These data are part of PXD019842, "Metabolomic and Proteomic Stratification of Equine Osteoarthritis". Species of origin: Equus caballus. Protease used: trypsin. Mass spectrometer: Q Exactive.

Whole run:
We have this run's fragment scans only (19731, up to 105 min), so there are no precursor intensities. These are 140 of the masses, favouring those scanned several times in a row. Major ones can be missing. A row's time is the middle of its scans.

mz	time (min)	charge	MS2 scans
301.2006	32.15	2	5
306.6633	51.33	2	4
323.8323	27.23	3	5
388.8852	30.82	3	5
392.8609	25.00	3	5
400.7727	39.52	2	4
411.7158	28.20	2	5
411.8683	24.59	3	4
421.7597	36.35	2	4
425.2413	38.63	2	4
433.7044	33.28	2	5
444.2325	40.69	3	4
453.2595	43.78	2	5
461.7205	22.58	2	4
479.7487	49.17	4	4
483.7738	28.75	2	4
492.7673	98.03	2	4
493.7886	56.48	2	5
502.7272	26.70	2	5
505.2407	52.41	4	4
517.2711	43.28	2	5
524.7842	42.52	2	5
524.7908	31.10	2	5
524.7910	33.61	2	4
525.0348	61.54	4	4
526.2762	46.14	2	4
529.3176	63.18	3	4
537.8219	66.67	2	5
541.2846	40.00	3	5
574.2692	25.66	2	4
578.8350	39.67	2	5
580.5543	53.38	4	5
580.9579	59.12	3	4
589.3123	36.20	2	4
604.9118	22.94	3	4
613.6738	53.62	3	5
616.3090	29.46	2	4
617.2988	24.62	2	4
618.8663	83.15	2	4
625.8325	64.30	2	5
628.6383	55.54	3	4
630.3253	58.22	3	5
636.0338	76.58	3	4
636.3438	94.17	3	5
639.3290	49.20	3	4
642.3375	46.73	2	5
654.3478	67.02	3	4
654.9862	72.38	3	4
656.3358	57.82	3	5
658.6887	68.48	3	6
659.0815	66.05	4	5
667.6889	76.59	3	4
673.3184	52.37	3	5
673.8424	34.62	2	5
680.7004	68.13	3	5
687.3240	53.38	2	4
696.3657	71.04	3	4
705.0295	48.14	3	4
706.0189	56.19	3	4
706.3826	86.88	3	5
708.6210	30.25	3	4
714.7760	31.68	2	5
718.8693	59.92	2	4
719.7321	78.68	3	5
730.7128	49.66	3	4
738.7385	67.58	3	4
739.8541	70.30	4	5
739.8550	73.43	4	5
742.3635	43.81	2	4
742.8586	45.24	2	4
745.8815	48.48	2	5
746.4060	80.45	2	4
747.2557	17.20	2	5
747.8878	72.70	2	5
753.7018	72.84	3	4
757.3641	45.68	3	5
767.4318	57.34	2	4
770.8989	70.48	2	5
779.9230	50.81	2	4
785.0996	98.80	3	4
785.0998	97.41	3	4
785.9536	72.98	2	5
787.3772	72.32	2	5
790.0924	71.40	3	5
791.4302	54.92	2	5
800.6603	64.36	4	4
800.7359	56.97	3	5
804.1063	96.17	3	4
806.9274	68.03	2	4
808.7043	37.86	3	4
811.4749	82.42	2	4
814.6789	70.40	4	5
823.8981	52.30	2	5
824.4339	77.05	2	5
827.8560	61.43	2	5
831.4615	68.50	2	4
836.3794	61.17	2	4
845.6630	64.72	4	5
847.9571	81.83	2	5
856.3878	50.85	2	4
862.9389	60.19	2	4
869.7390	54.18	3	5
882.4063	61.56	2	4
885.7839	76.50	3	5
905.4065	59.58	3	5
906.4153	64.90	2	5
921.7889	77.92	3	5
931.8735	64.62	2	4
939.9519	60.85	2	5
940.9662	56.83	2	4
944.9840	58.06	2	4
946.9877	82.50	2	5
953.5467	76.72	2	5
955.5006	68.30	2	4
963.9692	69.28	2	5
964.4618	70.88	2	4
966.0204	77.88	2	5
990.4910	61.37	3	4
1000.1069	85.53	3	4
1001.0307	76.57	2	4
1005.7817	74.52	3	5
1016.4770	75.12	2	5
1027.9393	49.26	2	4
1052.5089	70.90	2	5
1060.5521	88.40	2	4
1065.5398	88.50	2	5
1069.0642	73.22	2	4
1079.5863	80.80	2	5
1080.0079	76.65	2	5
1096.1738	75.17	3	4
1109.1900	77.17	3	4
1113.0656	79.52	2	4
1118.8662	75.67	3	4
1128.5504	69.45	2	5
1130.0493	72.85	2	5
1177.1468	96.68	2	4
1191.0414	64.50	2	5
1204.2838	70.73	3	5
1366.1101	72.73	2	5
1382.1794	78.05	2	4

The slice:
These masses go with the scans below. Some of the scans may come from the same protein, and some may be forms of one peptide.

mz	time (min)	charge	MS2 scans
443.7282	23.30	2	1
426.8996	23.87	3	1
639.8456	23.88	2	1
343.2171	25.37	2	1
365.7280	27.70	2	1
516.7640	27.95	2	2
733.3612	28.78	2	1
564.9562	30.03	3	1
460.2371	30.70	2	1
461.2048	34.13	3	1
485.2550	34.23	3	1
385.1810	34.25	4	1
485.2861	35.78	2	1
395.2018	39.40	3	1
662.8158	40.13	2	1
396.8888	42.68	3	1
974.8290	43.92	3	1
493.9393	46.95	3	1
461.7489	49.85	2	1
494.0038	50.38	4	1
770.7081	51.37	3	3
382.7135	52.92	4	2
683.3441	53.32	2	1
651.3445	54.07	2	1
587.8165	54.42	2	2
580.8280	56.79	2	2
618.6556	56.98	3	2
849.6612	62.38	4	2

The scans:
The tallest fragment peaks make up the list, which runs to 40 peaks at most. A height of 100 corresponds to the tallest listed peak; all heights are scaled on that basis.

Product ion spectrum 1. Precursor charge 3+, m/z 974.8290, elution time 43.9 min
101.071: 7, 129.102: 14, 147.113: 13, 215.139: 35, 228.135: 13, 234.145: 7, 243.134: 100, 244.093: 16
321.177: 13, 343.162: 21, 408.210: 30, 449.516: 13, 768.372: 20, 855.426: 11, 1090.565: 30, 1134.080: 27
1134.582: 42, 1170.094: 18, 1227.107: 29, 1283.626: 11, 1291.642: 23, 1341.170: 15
Top candidate: IEVQDASGGTTALRPSASTQALSSSVSSSK
How sure: 90%
From: DNA damage-binding protein 1 (DDB1, A0A9L0SEP4)
Peaks accounted for: immonium Q = 101.071; y1-18 = 129.102; y1 = 147.113; a2 = 215.139; int(VQ) = 228.135; y2 = 234.145; b2 = 243.134; int(QD) = 244.093; y3 = 321.177; int(VQD) = 343.162; y4 = 408.210; y8 = 768.372; y23(2+) = 1090.565; y24(2+) = 1134.080; y24(2+) 13C = 1134.582; y26(2+) = 1227.107

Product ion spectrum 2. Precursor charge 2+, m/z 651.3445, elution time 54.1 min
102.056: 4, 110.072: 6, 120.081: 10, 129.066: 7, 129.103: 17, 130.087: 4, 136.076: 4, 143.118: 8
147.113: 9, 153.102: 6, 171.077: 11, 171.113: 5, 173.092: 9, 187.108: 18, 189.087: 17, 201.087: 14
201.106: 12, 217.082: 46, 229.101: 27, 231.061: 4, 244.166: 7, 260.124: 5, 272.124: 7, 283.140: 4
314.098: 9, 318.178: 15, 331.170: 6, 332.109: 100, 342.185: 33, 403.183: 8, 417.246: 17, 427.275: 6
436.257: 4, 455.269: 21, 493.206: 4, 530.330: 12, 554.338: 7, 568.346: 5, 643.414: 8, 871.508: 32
Top candidate: TDDVPMILVGNK
How sure: 99%
From: small monomeric GTPase (RAP1B, A0A5F5PF18)
Peaks accounted for: y1-18 = 129.103; y1-17 = 130.087; y1 = 147.113; a2 = 189.087; int(PM-28) = 201.106; b2 = 217.082; int(PM) = 229.101; int(DD) = 231.061; b3-18 = 314.098; y3 = 318.178; b3 = 332.109; int(PMI) = 342.185; y4 = 417.246; y8(2+) = 436.257; int(PMIL) = 455.269; y5 = 530.330; int(PMILV) = 554.338; y6 = 643.414; y8 = 871.508

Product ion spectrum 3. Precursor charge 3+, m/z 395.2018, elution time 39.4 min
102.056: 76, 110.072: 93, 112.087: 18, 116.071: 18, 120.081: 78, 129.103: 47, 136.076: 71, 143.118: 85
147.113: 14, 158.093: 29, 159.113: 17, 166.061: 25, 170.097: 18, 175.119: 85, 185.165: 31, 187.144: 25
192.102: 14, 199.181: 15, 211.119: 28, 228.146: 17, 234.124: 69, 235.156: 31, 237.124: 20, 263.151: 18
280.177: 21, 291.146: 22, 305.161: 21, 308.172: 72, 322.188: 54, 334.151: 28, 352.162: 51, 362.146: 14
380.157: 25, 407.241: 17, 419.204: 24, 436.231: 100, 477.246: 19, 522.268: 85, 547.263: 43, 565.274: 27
Top candidate: (+57.02)-LHVDPENFR
How sure: 40%
Other possibilities: LH(+57.02)VDPENFR, 35%
The fragments leave the site open.
From: Hemoglobin subunit beta (HBB, P02062) (or a close relative), if the peptide is right
Fragments explained for the leading candidate: immonium E = 102.056; immonium H = 110.072; immonium R-17 = 112.087; immonium F = 120.081; a1 = 143.118; y1-17 = 158.093; y1 = 175.119; a2 = 280.177; y2-17 = 305.161; b2 = 308.172; y2 = 322.188; int(HVD) = 352.162; b3 = 407.241; y3-17 = 419.204; y3 = 436.231; b4 = 522.268; y4-18 = 547.263; y4 = 565.274

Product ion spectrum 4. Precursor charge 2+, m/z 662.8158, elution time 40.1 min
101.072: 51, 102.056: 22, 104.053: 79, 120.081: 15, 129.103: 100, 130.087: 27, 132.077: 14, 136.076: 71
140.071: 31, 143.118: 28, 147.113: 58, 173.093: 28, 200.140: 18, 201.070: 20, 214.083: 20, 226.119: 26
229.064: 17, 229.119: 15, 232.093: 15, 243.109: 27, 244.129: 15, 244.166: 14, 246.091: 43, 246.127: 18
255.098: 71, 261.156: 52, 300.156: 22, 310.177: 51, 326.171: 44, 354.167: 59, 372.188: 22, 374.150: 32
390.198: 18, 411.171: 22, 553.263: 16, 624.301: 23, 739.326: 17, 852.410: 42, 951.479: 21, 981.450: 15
Top candidate: MNQVLDAYENK
How sure: 99%
From: Tryptophan--tRNA ligase, cytoplasmic (WARS1, A0A9L0R368)
Peaks accounted for: immonium Q = 101.072; immonium E = 102.056; immonium M = 104.053; y1-18 = 129.103; y1-17 = 130.087; immonium Y = 136.076; y1 = 147.113; b2-17 = 229.064; int(LD) = 229.119; int(NQ) = 243.109; y2-17 = 244.129; b2 = 246.091; y2 = 261.156; int(LDA) = 300.156; y3-18 = 372.188; b3 = 374.150; y3 = 390.198; y4 = 553.263; y5 = 624.301; y6 = 739.326; y7 = 852.410; y8 = 951.479

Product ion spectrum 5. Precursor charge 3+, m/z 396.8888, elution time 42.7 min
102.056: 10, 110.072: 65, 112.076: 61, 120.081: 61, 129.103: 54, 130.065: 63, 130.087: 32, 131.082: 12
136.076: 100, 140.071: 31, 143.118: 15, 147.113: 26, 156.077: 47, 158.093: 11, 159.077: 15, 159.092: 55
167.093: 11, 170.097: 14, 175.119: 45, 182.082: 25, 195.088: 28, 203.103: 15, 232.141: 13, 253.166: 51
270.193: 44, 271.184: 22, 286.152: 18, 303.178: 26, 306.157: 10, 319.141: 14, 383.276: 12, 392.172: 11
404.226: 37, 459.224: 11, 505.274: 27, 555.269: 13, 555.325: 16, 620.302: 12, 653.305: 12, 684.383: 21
Top candidate: LRIWDTTQR
How sure: 99%
From: WD repeat-containing protein 1 (WDR1, F6Z8W0)
Peaks accounted for: y1-17 = 158.093; immonium W = 159.092; y1 = 175.119; b2-17 = 253.166; b2 = 270.193; y2-17 = 286.152; y2 = 303.178; b3 = 383.276; y3 = 404.226; y4 = 505.274; y5 = 620.302; b5 = 684.383

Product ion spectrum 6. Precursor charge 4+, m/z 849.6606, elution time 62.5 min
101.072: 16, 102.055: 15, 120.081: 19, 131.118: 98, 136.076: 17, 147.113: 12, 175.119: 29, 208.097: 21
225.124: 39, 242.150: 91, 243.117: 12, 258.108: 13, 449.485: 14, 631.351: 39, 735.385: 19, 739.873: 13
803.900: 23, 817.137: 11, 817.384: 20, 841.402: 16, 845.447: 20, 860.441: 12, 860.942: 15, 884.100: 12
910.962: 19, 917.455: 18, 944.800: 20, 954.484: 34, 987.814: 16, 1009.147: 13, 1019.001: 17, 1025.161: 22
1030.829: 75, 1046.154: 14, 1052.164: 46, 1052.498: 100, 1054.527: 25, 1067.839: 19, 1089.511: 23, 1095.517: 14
Top candidate: LQEEM(+15.99)VQREEAESTLQSFRQDVDNASLAR
How sure: 99%
From: Vimentin (VIM, A0A3Q2HXD5)
Peaks accounted for: immonium Q = 101.072; immonium E = 102.055; immonium F = 120.081; y1 = 175.119; b2-17 = 225.124; b2 = 242.150; int(QE) = 258.108; y6 = 631.351; y13(2+) = 739.873; y14(2+) = 803.900; y22(3+) = 841.402; y8 = 845.447; y15(2+) = 860.441; y15(2+) 13C = 860.942; y16(2+) = 910.962; y17(2+) = 954.484; y26(3+) = 1009.147; y18(2+) = 1019.001; y27(3+) = 1052.164; y27(3+) 13C = 1052.498; y19(2+) = 1054.527

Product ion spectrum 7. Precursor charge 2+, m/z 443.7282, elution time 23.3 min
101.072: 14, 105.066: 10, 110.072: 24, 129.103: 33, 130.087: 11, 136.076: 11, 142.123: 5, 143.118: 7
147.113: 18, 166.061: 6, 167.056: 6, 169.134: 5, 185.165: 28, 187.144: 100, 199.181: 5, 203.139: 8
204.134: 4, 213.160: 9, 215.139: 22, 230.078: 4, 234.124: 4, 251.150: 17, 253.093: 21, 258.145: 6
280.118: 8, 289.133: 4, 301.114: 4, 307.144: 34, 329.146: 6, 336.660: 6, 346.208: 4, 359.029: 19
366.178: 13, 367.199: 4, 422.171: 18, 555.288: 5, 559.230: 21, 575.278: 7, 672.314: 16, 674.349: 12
Top candidate: TLLHDC(+57.02)K
How sure: 99%
From: Cytosolic non-specific dipeptidase (CNDP2, F7B5P1)
Peaks accounted for: immonium H = 110.072; y1-18 = 129.103; y1-17 = 130.087; y1 = 147.113; a2 = 187.144; b2 = 215.139; int(LH) = 251.150; int(HD) = 253.093; y4(2+) = 280.118; y2-18 = 289.133; y2 = 307.144; y5(2+) = 336.660; int(LHD) = 366.178; y3 = 422.171; y4 = 559.230; y5 = 672.314

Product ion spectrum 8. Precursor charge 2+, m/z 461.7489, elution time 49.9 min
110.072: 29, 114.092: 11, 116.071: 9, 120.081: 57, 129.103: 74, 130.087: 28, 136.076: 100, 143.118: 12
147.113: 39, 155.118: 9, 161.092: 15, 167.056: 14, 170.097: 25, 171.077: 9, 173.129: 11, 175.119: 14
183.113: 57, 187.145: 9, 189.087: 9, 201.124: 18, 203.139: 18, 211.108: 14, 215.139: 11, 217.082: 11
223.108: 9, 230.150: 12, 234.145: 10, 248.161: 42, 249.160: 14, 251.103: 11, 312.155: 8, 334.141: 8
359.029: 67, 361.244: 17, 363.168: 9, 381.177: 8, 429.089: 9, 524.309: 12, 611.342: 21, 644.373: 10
Top candidate: (-17.03)-QVTSYLTK
How sure: 99%
From: Cytosolic non-specific dipeptidase (CNDP2, F7B5P1)
Peaks accounted for: y1-18 = 129.103; y1-17 = 130.087; immonium Y = 136.076; y1 = 147.113; int(TS-28) = 161.092; int(TS-18) = 171.077; int(VT-28) = 173.129; a2 = 183.113; int(LT-28) = 187.145; int(TS) = 189.087; int(VT) = 201.124; b2 = 211.108; int(LT) = 215.139; int(SY-28) = 223.108; y2-18 = 230.150; y2 = 248.161; int(SY) = 251.103; b3 = 312.155; y3 = 361.244; b4-18 = 381.177; y4 = 524.309; y5 = 611.342

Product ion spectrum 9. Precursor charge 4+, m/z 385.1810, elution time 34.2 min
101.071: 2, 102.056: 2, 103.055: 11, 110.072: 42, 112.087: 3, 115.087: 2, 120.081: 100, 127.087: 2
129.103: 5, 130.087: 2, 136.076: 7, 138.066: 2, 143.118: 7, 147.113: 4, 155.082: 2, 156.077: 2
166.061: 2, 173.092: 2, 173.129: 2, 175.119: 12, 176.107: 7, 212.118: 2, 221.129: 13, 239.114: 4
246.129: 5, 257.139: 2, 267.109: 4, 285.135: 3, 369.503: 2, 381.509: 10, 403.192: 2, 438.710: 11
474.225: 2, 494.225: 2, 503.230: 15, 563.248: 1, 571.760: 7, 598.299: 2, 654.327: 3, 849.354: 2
Top candidate: FTFHEAANEC(+57.02)RR
How sure: 99%
From: Aggrecan core protein (ACAN, F7C3C6)
Peaks accounted for: immonium E = 102.056; immonium H = 110.072; immonium R-17 = 112.087; immonium F = 120.081; y1 = 175.119; a2 = 221.129; int(HE-28) = 239.114; y3(2+) = 246.129; int(FH-28) = 257.139; int(HE) = 267.109; int(FH) = 285.135; y9(3+) = 381.509; y6(2+) = 403.192; y7(2+) = 438.710; y3-17 = 474.225; y8-18(2+) = 494.225; y8(2+) = 503.230; y9-17(2+) = 563.248; y9(2+) = 571.760

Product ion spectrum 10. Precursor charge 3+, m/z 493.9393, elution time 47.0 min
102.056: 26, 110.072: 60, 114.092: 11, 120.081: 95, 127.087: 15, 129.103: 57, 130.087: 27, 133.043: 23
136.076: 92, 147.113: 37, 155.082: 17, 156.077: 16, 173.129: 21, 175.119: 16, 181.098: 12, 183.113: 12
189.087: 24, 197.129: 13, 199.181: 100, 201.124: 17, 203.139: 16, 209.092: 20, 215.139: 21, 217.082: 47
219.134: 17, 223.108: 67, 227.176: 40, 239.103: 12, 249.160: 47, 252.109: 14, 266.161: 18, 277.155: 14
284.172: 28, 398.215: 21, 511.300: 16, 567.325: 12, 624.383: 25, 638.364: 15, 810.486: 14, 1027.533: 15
Top candidate: LLEPGC(+57.02)SVLLNHK
How sure: 99%
From: 26S proteasome regulatory subunit 4 (PSMC1, A0A9L0R502)
Peaks accounted for: immonium E = 102.056; immonium H = 110.072; y1-18 = 129.103; y1-17 = 130.087; immonium C(cam) = 133.043; y1 = 147.113; a2 = 199.181; b2 = 227.176; y2-18 = 266.161; y2 = 284.172; y3 = 398.215; y4 = 511.300; y5 = 624.383; y7 = 810.486; y9 = 1027.533

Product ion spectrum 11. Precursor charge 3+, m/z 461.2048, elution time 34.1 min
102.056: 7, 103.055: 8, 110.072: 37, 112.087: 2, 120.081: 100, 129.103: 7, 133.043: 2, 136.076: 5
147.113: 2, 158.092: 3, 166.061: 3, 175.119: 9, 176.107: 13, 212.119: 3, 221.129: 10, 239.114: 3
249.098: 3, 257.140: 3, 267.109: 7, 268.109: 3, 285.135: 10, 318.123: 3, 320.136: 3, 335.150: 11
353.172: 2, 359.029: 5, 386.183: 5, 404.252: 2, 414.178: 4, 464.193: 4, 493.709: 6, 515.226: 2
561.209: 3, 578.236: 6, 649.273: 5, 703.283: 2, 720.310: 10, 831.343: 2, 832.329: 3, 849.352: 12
Top candidate: FTFHEAANEC(+57.02)R
How sure: 99%
From: Aggrecan core protein (ACAN, F7C3C6)
Peaks accounted for: immonium E = 102.056; immonium H = 110.072; immonium R-17 = 112.087; immonium F = 120.081; immonium C(cam) = 133.043; y1-17 = 158.092; y1 = 175.119; a2 = 221.129; int(HE-28) = 239.114; int(HE-18) = 249.098; int(FH-28) = 257.140; int(HE) = 267.109; int(FH) = 285.135; y2-17 = 318.123; y2 = 335.150; int(TFH) = 386.183; int(FHE) = 414.178; y3 = 464.193; y8(2+) = 493.709; b9-18(2+) = 515.226; y4-17 = 561.209; y4 = 578.236; y5 = 649.273; y6-17 = 703.283; y6 = 720.310; y7-18 = 831.343; y7-17 = 832.329; y7 = 849.352

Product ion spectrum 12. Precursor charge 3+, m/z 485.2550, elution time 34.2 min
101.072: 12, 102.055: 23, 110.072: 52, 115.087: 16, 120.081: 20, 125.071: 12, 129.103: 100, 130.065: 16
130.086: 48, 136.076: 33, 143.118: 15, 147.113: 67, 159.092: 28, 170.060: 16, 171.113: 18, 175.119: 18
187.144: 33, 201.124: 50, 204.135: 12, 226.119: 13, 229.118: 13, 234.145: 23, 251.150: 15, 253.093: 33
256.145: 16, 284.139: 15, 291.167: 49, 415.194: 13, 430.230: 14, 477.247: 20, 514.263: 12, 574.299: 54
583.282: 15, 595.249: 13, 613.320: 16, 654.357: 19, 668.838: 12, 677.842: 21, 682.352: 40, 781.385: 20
Top candidate: VEERPAPTPWGSK
How sure: 99%
From: Actin related protein 2/3 complex subunit 1B (ARPC1B, F6RKT2)
Peaks accounted for: immonium E = 102.055; y1-18 = 129.103; y1-17 = 130.086; y1 = 147.113; immonium W = 159.092; a2 = 201.124; b2 = 229.118; y2 = 234.145; int(PW-28) = 256.145; int(PW) = 284.139; y3 = 291.167; int(EER) = 415.194; y4 = 477.247; b4 = 514.263; y5 = 574.299; y11(2+) = 613.320; a6 = 654.357; y12-18(2+) = 668.838; y12(2+) = 677.842; b6 = 682.352

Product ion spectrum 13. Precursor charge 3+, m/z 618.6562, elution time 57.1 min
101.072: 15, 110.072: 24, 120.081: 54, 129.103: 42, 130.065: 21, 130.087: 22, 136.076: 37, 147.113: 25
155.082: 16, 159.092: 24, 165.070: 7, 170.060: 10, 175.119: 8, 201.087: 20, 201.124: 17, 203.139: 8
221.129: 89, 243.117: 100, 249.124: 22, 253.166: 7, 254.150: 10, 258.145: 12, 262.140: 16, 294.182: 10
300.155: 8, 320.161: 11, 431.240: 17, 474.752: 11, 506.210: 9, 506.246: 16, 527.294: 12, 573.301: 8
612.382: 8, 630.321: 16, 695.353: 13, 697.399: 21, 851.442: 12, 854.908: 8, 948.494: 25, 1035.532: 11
Top candidate: TFAEVTGLSPGVTYHFK
How sure: 99%
From: Fibronectin (FN1, Q28377)
Peaks accounted for: immonium H = 110.072; immonium F = 120.081; y1-18 = 129.103; y1-17 = 130.087; immonium Y = 136.076; y1 = 147.113; int(PG) = 155.082; int(AE) = 201.087; int(VT) = 201.124; a2 = 221.129; b2 = 249.124; int(PGV) = 254.150; int(VTG) = 258.145; y2 = 294.182; int(AEV) = 300.155; b3 = 320.161; y3 = 431.240; y8(2+) = 474.752; y5 = 695.353; y7 = 851.442; y8 = 948.494; y9 = 1035.532

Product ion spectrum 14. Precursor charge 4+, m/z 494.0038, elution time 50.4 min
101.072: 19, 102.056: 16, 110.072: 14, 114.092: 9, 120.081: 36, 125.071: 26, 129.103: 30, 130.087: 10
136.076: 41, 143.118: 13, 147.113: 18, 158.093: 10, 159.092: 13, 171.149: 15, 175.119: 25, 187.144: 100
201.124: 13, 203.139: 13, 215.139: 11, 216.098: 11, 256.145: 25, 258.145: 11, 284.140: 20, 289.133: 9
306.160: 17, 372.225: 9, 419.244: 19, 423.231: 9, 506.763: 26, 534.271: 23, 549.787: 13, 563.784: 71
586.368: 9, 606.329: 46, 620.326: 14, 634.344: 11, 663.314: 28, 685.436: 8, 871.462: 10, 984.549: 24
Top candidate: (+57.02)-ARVEVERDNLAEDIMR
How sure: 45%
Other possibilities: ARVEVE(+57.02)RDNLAEDIMR, 10%; ARVE(+57.02)VERDNLAEDIMR, 5%; ARVEVERD(+57.02)NLAEDIMR, 5%
The fragments leave the site open.
From: Vimentin (VIM, A0A3Q2HXD5), if the peptide is right
Fragments explained for the leading candidate: a1 = 101.072; immonium E = 102.056; y1-17 = 158.093; y1 = 175.119; y2-17 = 289.133; y2 = 306.160; y3 = 419.244; b8(2+) = 506.763; y4 = 534.271; b9(2+) = 563.784; b10(2+) = 620.326; y5 = 663.314

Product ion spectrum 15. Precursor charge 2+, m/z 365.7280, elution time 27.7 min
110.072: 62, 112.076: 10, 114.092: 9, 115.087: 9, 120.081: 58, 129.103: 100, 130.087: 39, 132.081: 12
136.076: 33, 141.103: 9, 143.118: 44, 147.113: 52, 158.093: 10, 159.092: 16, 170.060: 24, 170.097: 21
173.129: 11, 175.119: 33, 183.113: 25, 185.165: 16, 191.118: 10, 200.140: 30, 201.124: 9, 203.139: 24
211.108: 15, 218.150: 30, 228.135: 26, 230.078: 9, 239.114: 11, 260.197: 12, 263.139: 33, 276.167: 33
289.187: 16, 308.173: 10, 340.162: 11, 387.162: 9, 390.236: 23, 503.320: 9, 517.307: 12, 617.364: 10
Top candidate: LNITAAK
How sure: 60%
Other possibilities: LNTLAAK, 40%
The evidence is split between these peptides.
From: 40S ribosomal protein S7 (RPS7, F7DBJ7), if the peptide is right
Fragments explained for the leading candidate: y1-18 = 129.103; y1-17 = 130.087; y1 = 147.113; a2 = 200.140; y2-17 = 201.124; b2-17 = 211.108; y2 = 218.150; b2 = 228.135; y3 = 289.187; y4 = 390.236; y5 = 503.320; y6 = 617.364

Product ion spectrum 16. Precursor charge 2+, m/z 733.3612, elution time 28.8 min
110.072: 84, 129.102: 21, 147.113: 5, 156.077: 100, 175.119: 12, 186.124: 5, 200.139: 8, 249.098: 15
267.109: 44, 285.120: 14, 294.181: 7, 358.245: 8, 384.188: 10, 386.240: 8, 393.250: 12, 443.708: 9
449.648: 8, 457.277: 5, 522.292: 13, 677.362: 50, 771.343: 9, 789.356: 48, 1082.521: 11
Top candidate: KGTVAC(+57.02)GDPPVVEH
How sure: 99%
From: Aggrecan core protein (ACAN, F7C3C6)
Peaks accounted for: immonium H = 110.072; y1 = 156.077; b2 = 186.124; y2-18 = 267.109; y2 = 285.120; int(PPV) = 294.181; a4 = 358.245; y3 = 384.188; b4 = 386.240; int(PPVV) = 393.250; b9(2+) = 443.708; b5 = 457.277; int(PPVVE) = 522.292; y6 = 677.362; b8-18 = 771.343; b8 = 789.356; b11 = 1082.521

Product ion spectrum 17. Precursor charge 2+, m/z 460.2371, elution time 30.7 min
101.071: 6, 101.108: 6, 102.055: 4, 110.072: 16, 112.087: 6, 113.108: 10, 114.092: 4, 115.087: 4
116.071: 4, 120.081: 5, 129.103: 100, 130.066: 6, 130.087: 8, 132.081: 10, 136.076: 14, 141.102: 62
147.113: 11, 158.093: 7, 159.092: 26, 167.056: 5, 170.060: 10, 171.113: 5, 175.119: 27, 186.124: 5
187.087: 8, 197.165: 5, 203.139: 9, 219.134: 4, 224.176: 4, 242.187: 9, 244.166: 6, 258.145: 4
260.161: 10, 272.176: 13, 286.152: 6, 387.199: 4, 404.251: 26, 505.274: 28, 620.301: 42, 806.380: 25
Relative to scan 5, this peptide measures about 269.18 Da lighter. Recurring here: scan 5's y1, y4 and y5.
Top candidate: IWDTTQR
How sure: 99%
From: WD repeat-containing protein 1 (WDR1, F6Z8W0)
Peaks accounted for: immonium Q = 101.071; immonium R-17 = 112.087; y1-17 = 158.093; immonium W = 159.092; y1 = 175.119; a2 = 272.176; y2-17 = 286.152; a3 = 387.199; y4 = 505.274; y5 = 620.301; y6 = 806.380

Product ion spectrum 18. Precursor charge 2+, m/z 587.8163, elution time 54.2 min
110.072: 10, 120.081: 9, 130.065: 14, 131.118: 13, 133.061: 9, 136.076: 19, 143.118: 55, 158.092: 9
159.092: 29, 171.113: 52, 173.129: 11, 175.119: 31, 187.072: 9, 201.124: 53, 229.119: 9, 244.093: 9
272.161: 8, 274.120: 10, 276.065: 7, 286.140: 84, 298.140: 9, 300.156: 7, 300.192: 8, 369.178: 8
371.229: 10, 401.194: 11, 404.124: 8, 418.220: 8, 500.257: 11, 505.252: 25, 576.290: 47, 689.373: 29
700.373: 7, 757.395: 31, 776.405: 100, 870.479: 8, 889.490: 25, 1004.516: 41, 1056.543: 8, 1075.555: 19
Top candidate: VADISLASWGR
How sure: 99%
From: Adenosylhomocysteinase (F6VIG9)
Peaks accounted for: a2 = 143.118; y1-17 = 158.092; immonium W = 159.092; b2 = 171.113; int(IS-28) = 173.129; y1 = 175.119; int(AD) = 187.072; int(IS) = 201.124; int(DI) = 229.119; int(SLA) = 272.161; b3 = 286.140; int(ADI) = 300.156; y3-17 = 401.194; y3 = 418.220; y4 = 505.252; y5 = 576.290; y6 = 689.373; y7 = 776.405; y8 = 889.490; y9 = 1004.516; y10 = 1075.555
Another precursor seems to contribute: IC(+57.02)DQWDALGSLTHSR, 3+, precursor 586.95. Ions: b2 = 274.120; y4 = 500.257; y6 = 700.373; y7 = 757.395; y8 = 870.479; y10 = 1056.543

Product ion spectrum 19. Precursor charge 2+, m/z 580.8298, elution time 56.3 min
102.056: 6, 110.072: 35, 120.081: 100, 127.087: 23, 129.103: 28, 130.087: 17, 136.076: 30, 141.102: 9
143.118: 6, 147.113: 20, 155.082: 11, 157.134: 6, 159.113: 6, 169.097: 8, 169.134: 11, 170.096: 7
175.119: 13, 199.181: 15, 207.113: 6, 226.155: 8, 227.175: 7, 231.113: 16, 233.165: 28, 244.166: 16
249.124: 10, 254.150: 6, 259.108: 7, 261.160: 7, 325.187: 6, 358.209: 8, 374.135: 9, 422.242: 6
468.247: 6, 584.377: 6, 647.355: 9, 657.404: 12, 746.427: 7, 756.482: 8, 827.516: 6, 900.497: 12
Top candidate: IFGPVQQIMK
How sure: 99%
From: Aldehyde dehydrogenase 1A1 (ALDH1A1, P15437)
Peaks accounted for: immonium F = 120.081; y1-18 = 129.103; y1-17 = 130.087; y1 = 147.113; a2 = 233.165; int(GPV) = 254.150; b2 = 261.160; int(PVQ) = 325.187; y7(2+) = 422.242; y5 = 647.355; y6 = 746.427; y8 = 900.497

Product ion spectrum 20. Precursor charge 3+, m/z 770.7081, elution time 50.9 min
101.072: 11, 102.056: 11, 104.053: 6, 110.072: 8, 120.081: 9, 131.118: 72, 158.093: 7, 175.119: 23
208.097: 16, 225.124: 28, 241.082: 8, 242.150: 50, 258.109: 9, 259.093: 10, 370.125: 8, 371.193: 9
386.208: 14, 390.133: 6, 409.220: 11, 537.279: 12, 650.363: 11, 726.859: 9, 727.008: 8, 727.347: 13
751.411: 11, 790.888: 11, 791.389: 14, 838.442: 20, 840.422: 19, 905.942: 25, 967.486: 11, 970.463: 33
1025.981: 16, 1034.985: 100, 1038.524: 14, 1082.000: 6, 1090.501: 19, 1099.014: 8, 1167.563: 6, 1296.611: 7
Top candidate: LQEEMVQREEAESTLQSFR
How sure: 99%
From: Vimentin (VIM, A0A3Q2HXD5)
Peaks accounted for: immonium Q = 101.072; immonium E = 102.056; immonium M = 104.053; immonium F = 120.081; y1-17 = 158.093; y1 = 175.119; b2-17 = 225.124; int(EE-18) = 241.082; b2 = 242.150; int(QE) = 258.109; int(EE) = 259.093; b3 = 371.193; int(EEM) = 390.133; y3 = 409.220; y4 = 537.279; y5 = 650.363; y12(2+) = 726.859; y6 = 751.411; y13(2+) = 790.888; y13(2+) 13C = 791.389; y7 = 838.442; y14(2+) = 840.422; y15(2+) = 905.942; y8 = 967.486; y16(2+) = 970.463; y17-18(2+) = 1025.981; y17(2+) = 1034.985; y9 = 1038.524; y18-17(2+) = 1090.501; y18(2+) = 1099.014; y10 = 1167.563; y11 = 1296.611

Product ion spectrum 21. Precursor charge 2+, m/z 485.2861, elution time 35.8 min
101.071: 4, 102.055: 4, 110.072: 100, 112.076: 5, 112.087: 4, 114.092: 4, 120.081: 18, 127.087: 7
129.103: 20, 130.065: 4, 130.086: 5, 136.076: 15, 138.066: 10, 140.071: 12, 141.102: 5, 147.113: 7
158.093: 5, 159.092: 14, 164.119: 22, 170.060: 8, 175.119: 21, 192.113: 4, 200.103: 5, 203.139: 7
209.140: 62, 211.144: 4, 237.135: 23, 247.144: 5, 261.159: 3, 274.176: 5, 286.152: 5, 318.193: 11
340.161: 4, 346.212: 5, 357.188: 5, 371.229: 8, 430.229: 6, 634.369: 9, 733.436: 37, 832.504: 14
Top candidate: HVVFIAQR
How sure: 99%
From: 40S ribosomal protein S7 (RPS7, F7DBJ7)
Peaks accounted for: immonium Q = 101.071; immonium H = 110.072; immonium R-17 = 112.087; immonium F = 120.081; y1-17 = 158.093; y1 = 175.119; int(AQ) = 200.103; a2 = 209.140; b2 = 237.135; int(VF) = 247.144; int(FI) = 261.159; y2-17 = 286.152; b3-18 = 318.193; int(VVF) = 346.212; y3-17 = 357.188; y5 = 634.369; y6 = 733.436; y7 = 832.504

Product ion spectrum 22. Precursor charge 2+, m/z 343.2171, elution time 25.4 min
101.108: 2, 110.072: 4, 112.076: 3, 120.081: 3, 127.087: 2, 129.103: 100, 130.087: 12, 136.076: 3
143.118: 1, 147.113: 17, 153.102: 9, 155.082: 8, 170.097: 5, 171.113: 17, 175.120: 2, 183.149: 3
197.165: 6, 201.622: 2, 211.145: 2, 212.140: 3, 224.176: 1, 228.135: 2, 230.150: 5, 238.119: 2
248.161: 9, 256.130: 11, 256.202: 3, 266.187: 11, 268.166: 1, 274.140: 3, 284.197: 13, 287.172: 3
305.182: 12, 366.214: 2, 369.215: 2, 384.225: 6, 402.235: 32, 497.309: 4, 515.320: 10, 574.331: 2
Top candidate: AVLPGTK
How sure: 99%
From: TATA-box binding protein associated factor 4 (TAF4, A0A9L0RJ52)
Peaks accounted for: immonium K = 101.108; int(PG-28) = 127.087; y1-18 = 129.103; y1-17 = 130.087; a2 = 143.118; y1 = 147.113; b2-18 = 153.102; int(PG) = 155.082; b2 = 171.113; int(LP-28) = 183.149; y4(2+) = 201.622; int(LP) = 211.145; y2-18 = 230.150; int(PGT-18) = 238.119; y2 = 248.161; int(PGT) = 256.130; a3 = 256.202; b3-18 = 266.187; int(LPG) = 268.166; b3 = 284.197; y3-18 = 287.172; y3 = 305.182; int(LPGT) = 369.215; y4-18 = 384.225; y4 = 402.235; y5-18 = 497.309; y5 = 515.320

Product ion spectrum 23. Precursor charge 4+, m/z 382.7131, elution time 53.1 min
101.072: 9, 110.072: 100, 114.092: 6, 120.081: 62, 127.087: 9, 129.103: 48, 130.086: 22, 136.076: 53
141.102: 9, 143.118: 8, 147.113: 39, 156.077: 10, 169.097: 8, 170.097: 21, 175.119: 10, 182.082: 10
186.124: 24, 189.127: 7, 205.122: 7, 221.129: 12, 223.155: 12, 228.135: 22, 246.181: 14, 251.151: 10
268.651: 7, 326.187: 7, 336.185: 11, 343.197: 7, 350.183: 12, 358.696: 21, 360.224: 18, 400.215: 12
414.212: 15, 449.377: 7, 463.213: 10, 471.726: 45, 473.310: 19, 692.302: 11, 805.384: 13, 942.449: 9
Top candidate: HLREYQDLLNVK
How sure: 99%
From: Vimentin (VIM, A0A3Q2HXD5)
Peaks accounted for: immonium Q = 101.072; immonium H = 110.072; y1-18 = 129.103; y1-17 = 130.086; immonium Y = 136.076; y1 = 147.113; a2 = 223.155; int(LN) = 228.135; y2 = 246.181; b2 = 251.151; b4(2+) = 268.651; y3-17 = 343.197; b5(2+) = 350.183; y3 = 360.224; b6(2+) = 414.212; b7-17(2+) = 463.213; b7(2+) = 471.726; y4 = 473.310; b7 = 942.449

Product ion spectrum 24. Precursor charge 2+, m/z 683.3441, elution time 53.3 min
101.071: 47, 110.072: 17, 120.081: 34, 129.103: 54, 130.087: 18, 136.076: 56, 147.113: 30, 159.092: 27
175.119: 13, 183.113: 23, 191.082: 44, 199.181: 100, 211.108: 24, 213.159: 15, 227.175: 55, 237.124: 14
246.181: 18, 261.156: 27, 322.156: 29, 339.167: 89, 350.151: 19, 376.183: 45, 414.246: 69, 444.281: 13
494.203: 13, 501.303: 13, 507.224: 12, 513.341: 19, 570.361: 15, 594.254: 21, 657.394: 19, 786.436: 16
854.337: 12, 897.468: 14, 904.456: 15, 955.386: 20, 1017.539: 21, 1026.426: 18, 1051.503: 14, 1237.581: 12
Top candidate: LILATMESMN(+0.98)GGK
How sure: 99%
From: Aldehyde dehydrogenase 1A1 (ALDH1A1, P15437)
Peaks accounted for: y1-18 = 129.103; y1-17 = 130.087; y1 = 147.113; a2 = 199.181; b2 = 227.175; y3 = 261.156; y4 = 376.183; y5 = 507.224; y6 = 594.254; y8 = 854.337; y9 = 955.386; y10 = 1026.426

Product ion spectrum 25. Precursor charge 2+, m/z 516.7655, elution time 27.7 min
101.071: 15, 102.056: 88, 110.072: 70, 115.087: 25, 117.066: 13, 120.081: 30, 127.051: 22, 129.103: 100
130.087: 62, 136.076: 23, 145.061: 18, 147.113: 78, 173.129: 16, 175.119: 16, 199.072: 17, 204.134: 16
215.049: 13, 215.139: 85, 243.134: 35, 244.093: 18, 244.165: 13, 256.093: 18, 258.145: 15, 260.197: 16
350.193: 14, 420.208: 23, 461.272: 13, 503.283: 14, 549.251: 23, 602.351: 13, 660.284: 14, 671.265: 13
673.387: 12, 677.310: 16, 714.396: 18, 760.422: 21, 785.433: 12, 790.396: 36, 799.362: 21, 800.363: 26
Top candidate: LELQEGSEK
How sure: 99%
From: Docking protein 2 (DOK2, F6WCN4)
Peaks accounted for: immonium Q = 101.071; immonium E = 102.056; y1-18 = 129.103; y1-17 = 130.087; y1 = 147.113; a2 = 215.139; b2 = 243.134; y2-18 = 258.145; y4 = 420.208; y5 = 549.251; y6-17 = 660.284; y6 = 677.310; y7 = 790.396

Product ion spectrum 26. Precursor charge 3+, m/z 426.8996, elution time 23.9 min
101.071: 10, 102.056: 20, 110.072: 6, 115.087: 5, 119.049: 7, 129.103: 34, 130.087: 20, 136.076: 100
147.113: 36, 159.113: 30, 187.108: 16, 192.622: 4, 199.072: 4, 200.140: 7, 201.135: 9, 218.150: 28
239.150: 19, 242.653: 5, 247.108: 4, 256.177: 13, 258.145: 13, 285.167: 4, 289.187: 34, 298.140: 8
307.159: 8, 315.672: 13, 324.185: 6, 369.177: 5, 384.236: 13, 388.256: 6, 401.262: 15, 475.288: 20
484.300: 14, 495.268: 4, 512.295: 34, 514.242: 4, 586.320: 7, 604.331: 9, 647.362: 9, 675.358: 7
Top candidate: VRQQYESVAAK
How sure: 99%
From: Vimentin (VIM, A0A3Q2HXD5)
Peaks accounted for: immonium Q = 101.071; immonium E = 102.056; y1-18 = 129.103; y1-17 = 130.087; immonium Y = 136.076; y1 = 147.113; int(SV-28) = 159.113; int(SV) = 187.108; b3(2+) = 192.622; y2-18 = 200.140; y2 = 218.150; b2-17 = 239.150; b2 = 256.177; int(SVA) = 258.145; int(RQ) = 285.167; y3 = 289.187; b3 = 384.236; y4 = 388.256; y5 = 475.288; a4 = 484.300; b4-17 = 495.268; b4 = 512.295; y6-18 = 586.320; y6 = 604.331; a5 = 647.362; b5 = 675.358

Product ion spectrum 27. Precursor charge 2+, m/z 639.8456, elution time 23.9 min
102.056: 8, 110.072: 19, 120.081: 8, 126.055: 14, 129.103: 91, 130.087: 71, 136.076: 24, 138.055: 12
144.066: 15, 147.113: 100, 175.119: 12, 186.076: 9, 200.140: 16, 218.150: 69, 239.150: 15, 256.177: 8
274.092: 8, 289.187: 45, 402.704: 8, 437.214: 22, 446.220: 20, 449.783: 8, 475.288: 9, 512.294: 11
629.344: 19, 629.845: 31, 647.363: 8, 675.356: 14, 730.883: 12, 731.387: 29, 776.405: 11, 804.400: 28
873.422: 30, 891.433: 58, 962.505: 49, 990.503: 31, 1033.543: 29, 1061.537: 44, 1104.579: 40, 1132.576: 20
Same neutral mass as scan 26, in a different charge state and at about the same time. Recurring here: that scan's b2, b4, b5, y1, y2, y3 and y5.
Top candidate: VRQQYESVAAK
How sure: 99%
From: Vimentin (VIM, A0A3Q2HXD5)
Peaks accounted for: immonium E = 102.056; y1-18 = 129.103; y1-17 = 130.087; immonium Y = 136.076; y1 = 147.113; y2-18 = 200.140; y2 = 218.150; b2-17 = 239.150; b2 = 256.177; y3 = 289.187; b6(2+) = 402.704; b7-18(2+) = 437.214; b7(2+) = 446.220; y5 = 475.288; b4 = 512.294; a5 = 647.363; b5 = 675.356; a6 = 776.405; b6 = 804.400; b7-18 = 873.422; b7 = 891.433; a8 = 962.505; b8 = 990.503; a9 = 1033.543; b9 = 1061.537; a10 = 1104.579; b10 = 1132.576

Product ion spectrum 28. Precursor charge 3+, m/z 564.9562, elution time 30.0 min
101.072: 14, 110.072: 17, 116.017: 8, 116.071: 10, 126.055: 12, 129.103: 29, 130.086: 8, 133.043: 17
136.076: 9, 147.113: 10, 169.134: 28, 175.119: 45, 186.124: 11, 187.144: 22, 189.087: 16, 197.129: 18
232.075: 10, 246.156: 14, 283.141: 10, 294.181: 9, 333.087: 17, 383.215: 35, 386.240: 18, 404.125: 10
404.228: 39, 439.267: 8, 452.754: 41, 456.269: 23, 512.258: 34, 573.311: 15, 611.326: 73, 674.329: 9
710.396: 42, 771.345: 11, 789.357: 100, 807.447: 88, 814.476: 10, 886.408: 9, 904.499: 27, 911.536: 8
Against scan 16, this peptide measures about 227.14 Da heavier. Shared peaks include that scan's b2, b4 and b8. Shifted by that mass: that scan's y1 to 383.215 (y3 here), y2 to 512.258 (y4 here), y3 to 611.326 (y5 here), y6 to 904.499 (y8 here).
Top candidate: KGTVAC(+57.02)GDPPVVEHAR
How sure: 99%
From: Aggrecan core protein (ACAN, F7C3C6)
Peaks accounted for: immonium H = 110.072; immonium C(cam) = 133.043; int(PV-28) = 169.134; y1 = 175.119; b2 = 186.124; int(PV) = 197.129; int(AC(+57.02)) = 232.075; y2 = 246.156; int(PPV) = 294.181; int(C(+57.02)GD) = 333.087; y3 = 383.215; b4 = 386.240; int(AC(+57.02)GD) = 404.125; y7(2+) = 404.228; b5-18 = 439.267; y8(2+) = 452.754; y4 = 512.258; y5 = 611.326; b7 = 674.329; y6 = 710.396; b8-18 = 771.345; b8 = 789.357; y7 = 807.447; b9 = 886.408; y8 = 904.499

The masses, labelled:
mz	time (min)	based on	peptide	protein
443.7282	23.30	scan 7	TLLHDC(+57.02)K	CNDP2
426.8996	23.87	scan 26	VRQQYESVAAK	VIM
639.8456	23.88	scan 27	VRQQYESVAAK	VIM
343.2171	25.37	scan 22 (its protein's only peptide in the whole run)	AVLPGTK	TAF4 (rests on one peptide)
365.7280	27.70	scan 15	LNITAAK (uncertain)	RPS7, if the peptide is right
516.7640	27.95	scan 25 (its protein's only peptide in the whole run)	LELQEGSEK	DOK2 (rests on one peptide)
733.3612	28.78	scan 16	KGTVAC(+57.02)GDPPVVEH	ACAN
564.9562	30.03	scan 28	KGTVAC(+57.02)GDPPVVEHAR	ACAN
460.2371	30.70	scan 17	IWDTTQR	WDR1
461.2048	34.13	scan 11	FTFHEAANEC(+57.02)R	ACAN
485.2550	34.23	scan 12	VEERPAPTPWGSK	ARPC1B
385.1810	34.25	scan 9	FTFHEAANEC(+57.02)RR	ACAN
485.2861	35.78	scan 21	HVVFIAQR	RPS7
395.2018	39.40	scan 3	(+57.02)-LHVDPENFR (only a guess)	HBB (or a close relative), if the peptide is right
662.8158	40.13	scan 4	MNQVLDAYENK	WARS1
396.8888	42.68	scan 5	LRIWDTTQR	WDR1
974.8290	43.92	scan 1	IEVQDASGGTTALRPSASTQALSSSVSSSK	DDB1
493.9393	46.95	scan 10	LLEPGC(+57.02)SVLLNHK	PSMC1
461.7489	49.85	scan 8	(-17.03)-QVTSYLTK	CNDP2
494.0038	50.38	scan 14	(+57.02)-ARVEVERDNLAEDIMR (only a guess)	VIM, if the peptide is right
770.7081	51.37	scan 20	LQEEMVQREEAESTLQSFR	VIM
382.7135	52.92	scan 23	HLREYQDLLNVK	VIM
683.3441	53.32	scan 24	LILATMESMN(+0.98)GGK	ALDH1A1
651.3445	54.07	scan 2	TDDVPMILVGNK	RAP1B
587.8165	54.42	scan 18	VADISLASWGR	Adenosylhomocysteinase (F6VIG9)
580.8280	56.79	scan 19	IFGPVQQIMK	ALDH1A1
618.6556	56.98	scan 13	TFAEVTGLSPGVTYHFK	FN1
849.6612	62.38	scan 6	LQEEM(+15.99)VQREEAESTLQSFRQDVDNASLAR	VIM

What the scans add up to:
- Scans 5 and 17: 2 peptides of WD repeat-containing protein 1 (WDR1, F6Z8W0). These scans cover residues 82-90 of its 606 residues.
- Scans 6, 20, 23, 26 and 27: 4 peptides of Vimentin (VIM, A0A3Q2HXD5). These scans cover residues 180-208, 263-273 and 370-381 of its 457 residues. Scan 14 may belong here too.
- Scans 7 and 8: 2 peptides of Cytosolic non-specific dipeptidase (CNDP2, F7B5P1). These scans cover residues 295-301 and 356-363 of its 475 residues.
- Scans 9, 11, 16 and 28: 4 peptides of Aggrecan core protein (ACAN, F7C3C6). These scans cover residues 264-275 and 2577-2592 of its 2665 residues.
- Scans 19 and 24: 2 peptides of Aldehyde dehydrogenase 1A1 (ALDH1A1, P15437). These scans cover residues 101-113 and 401-410 of its 501 residues.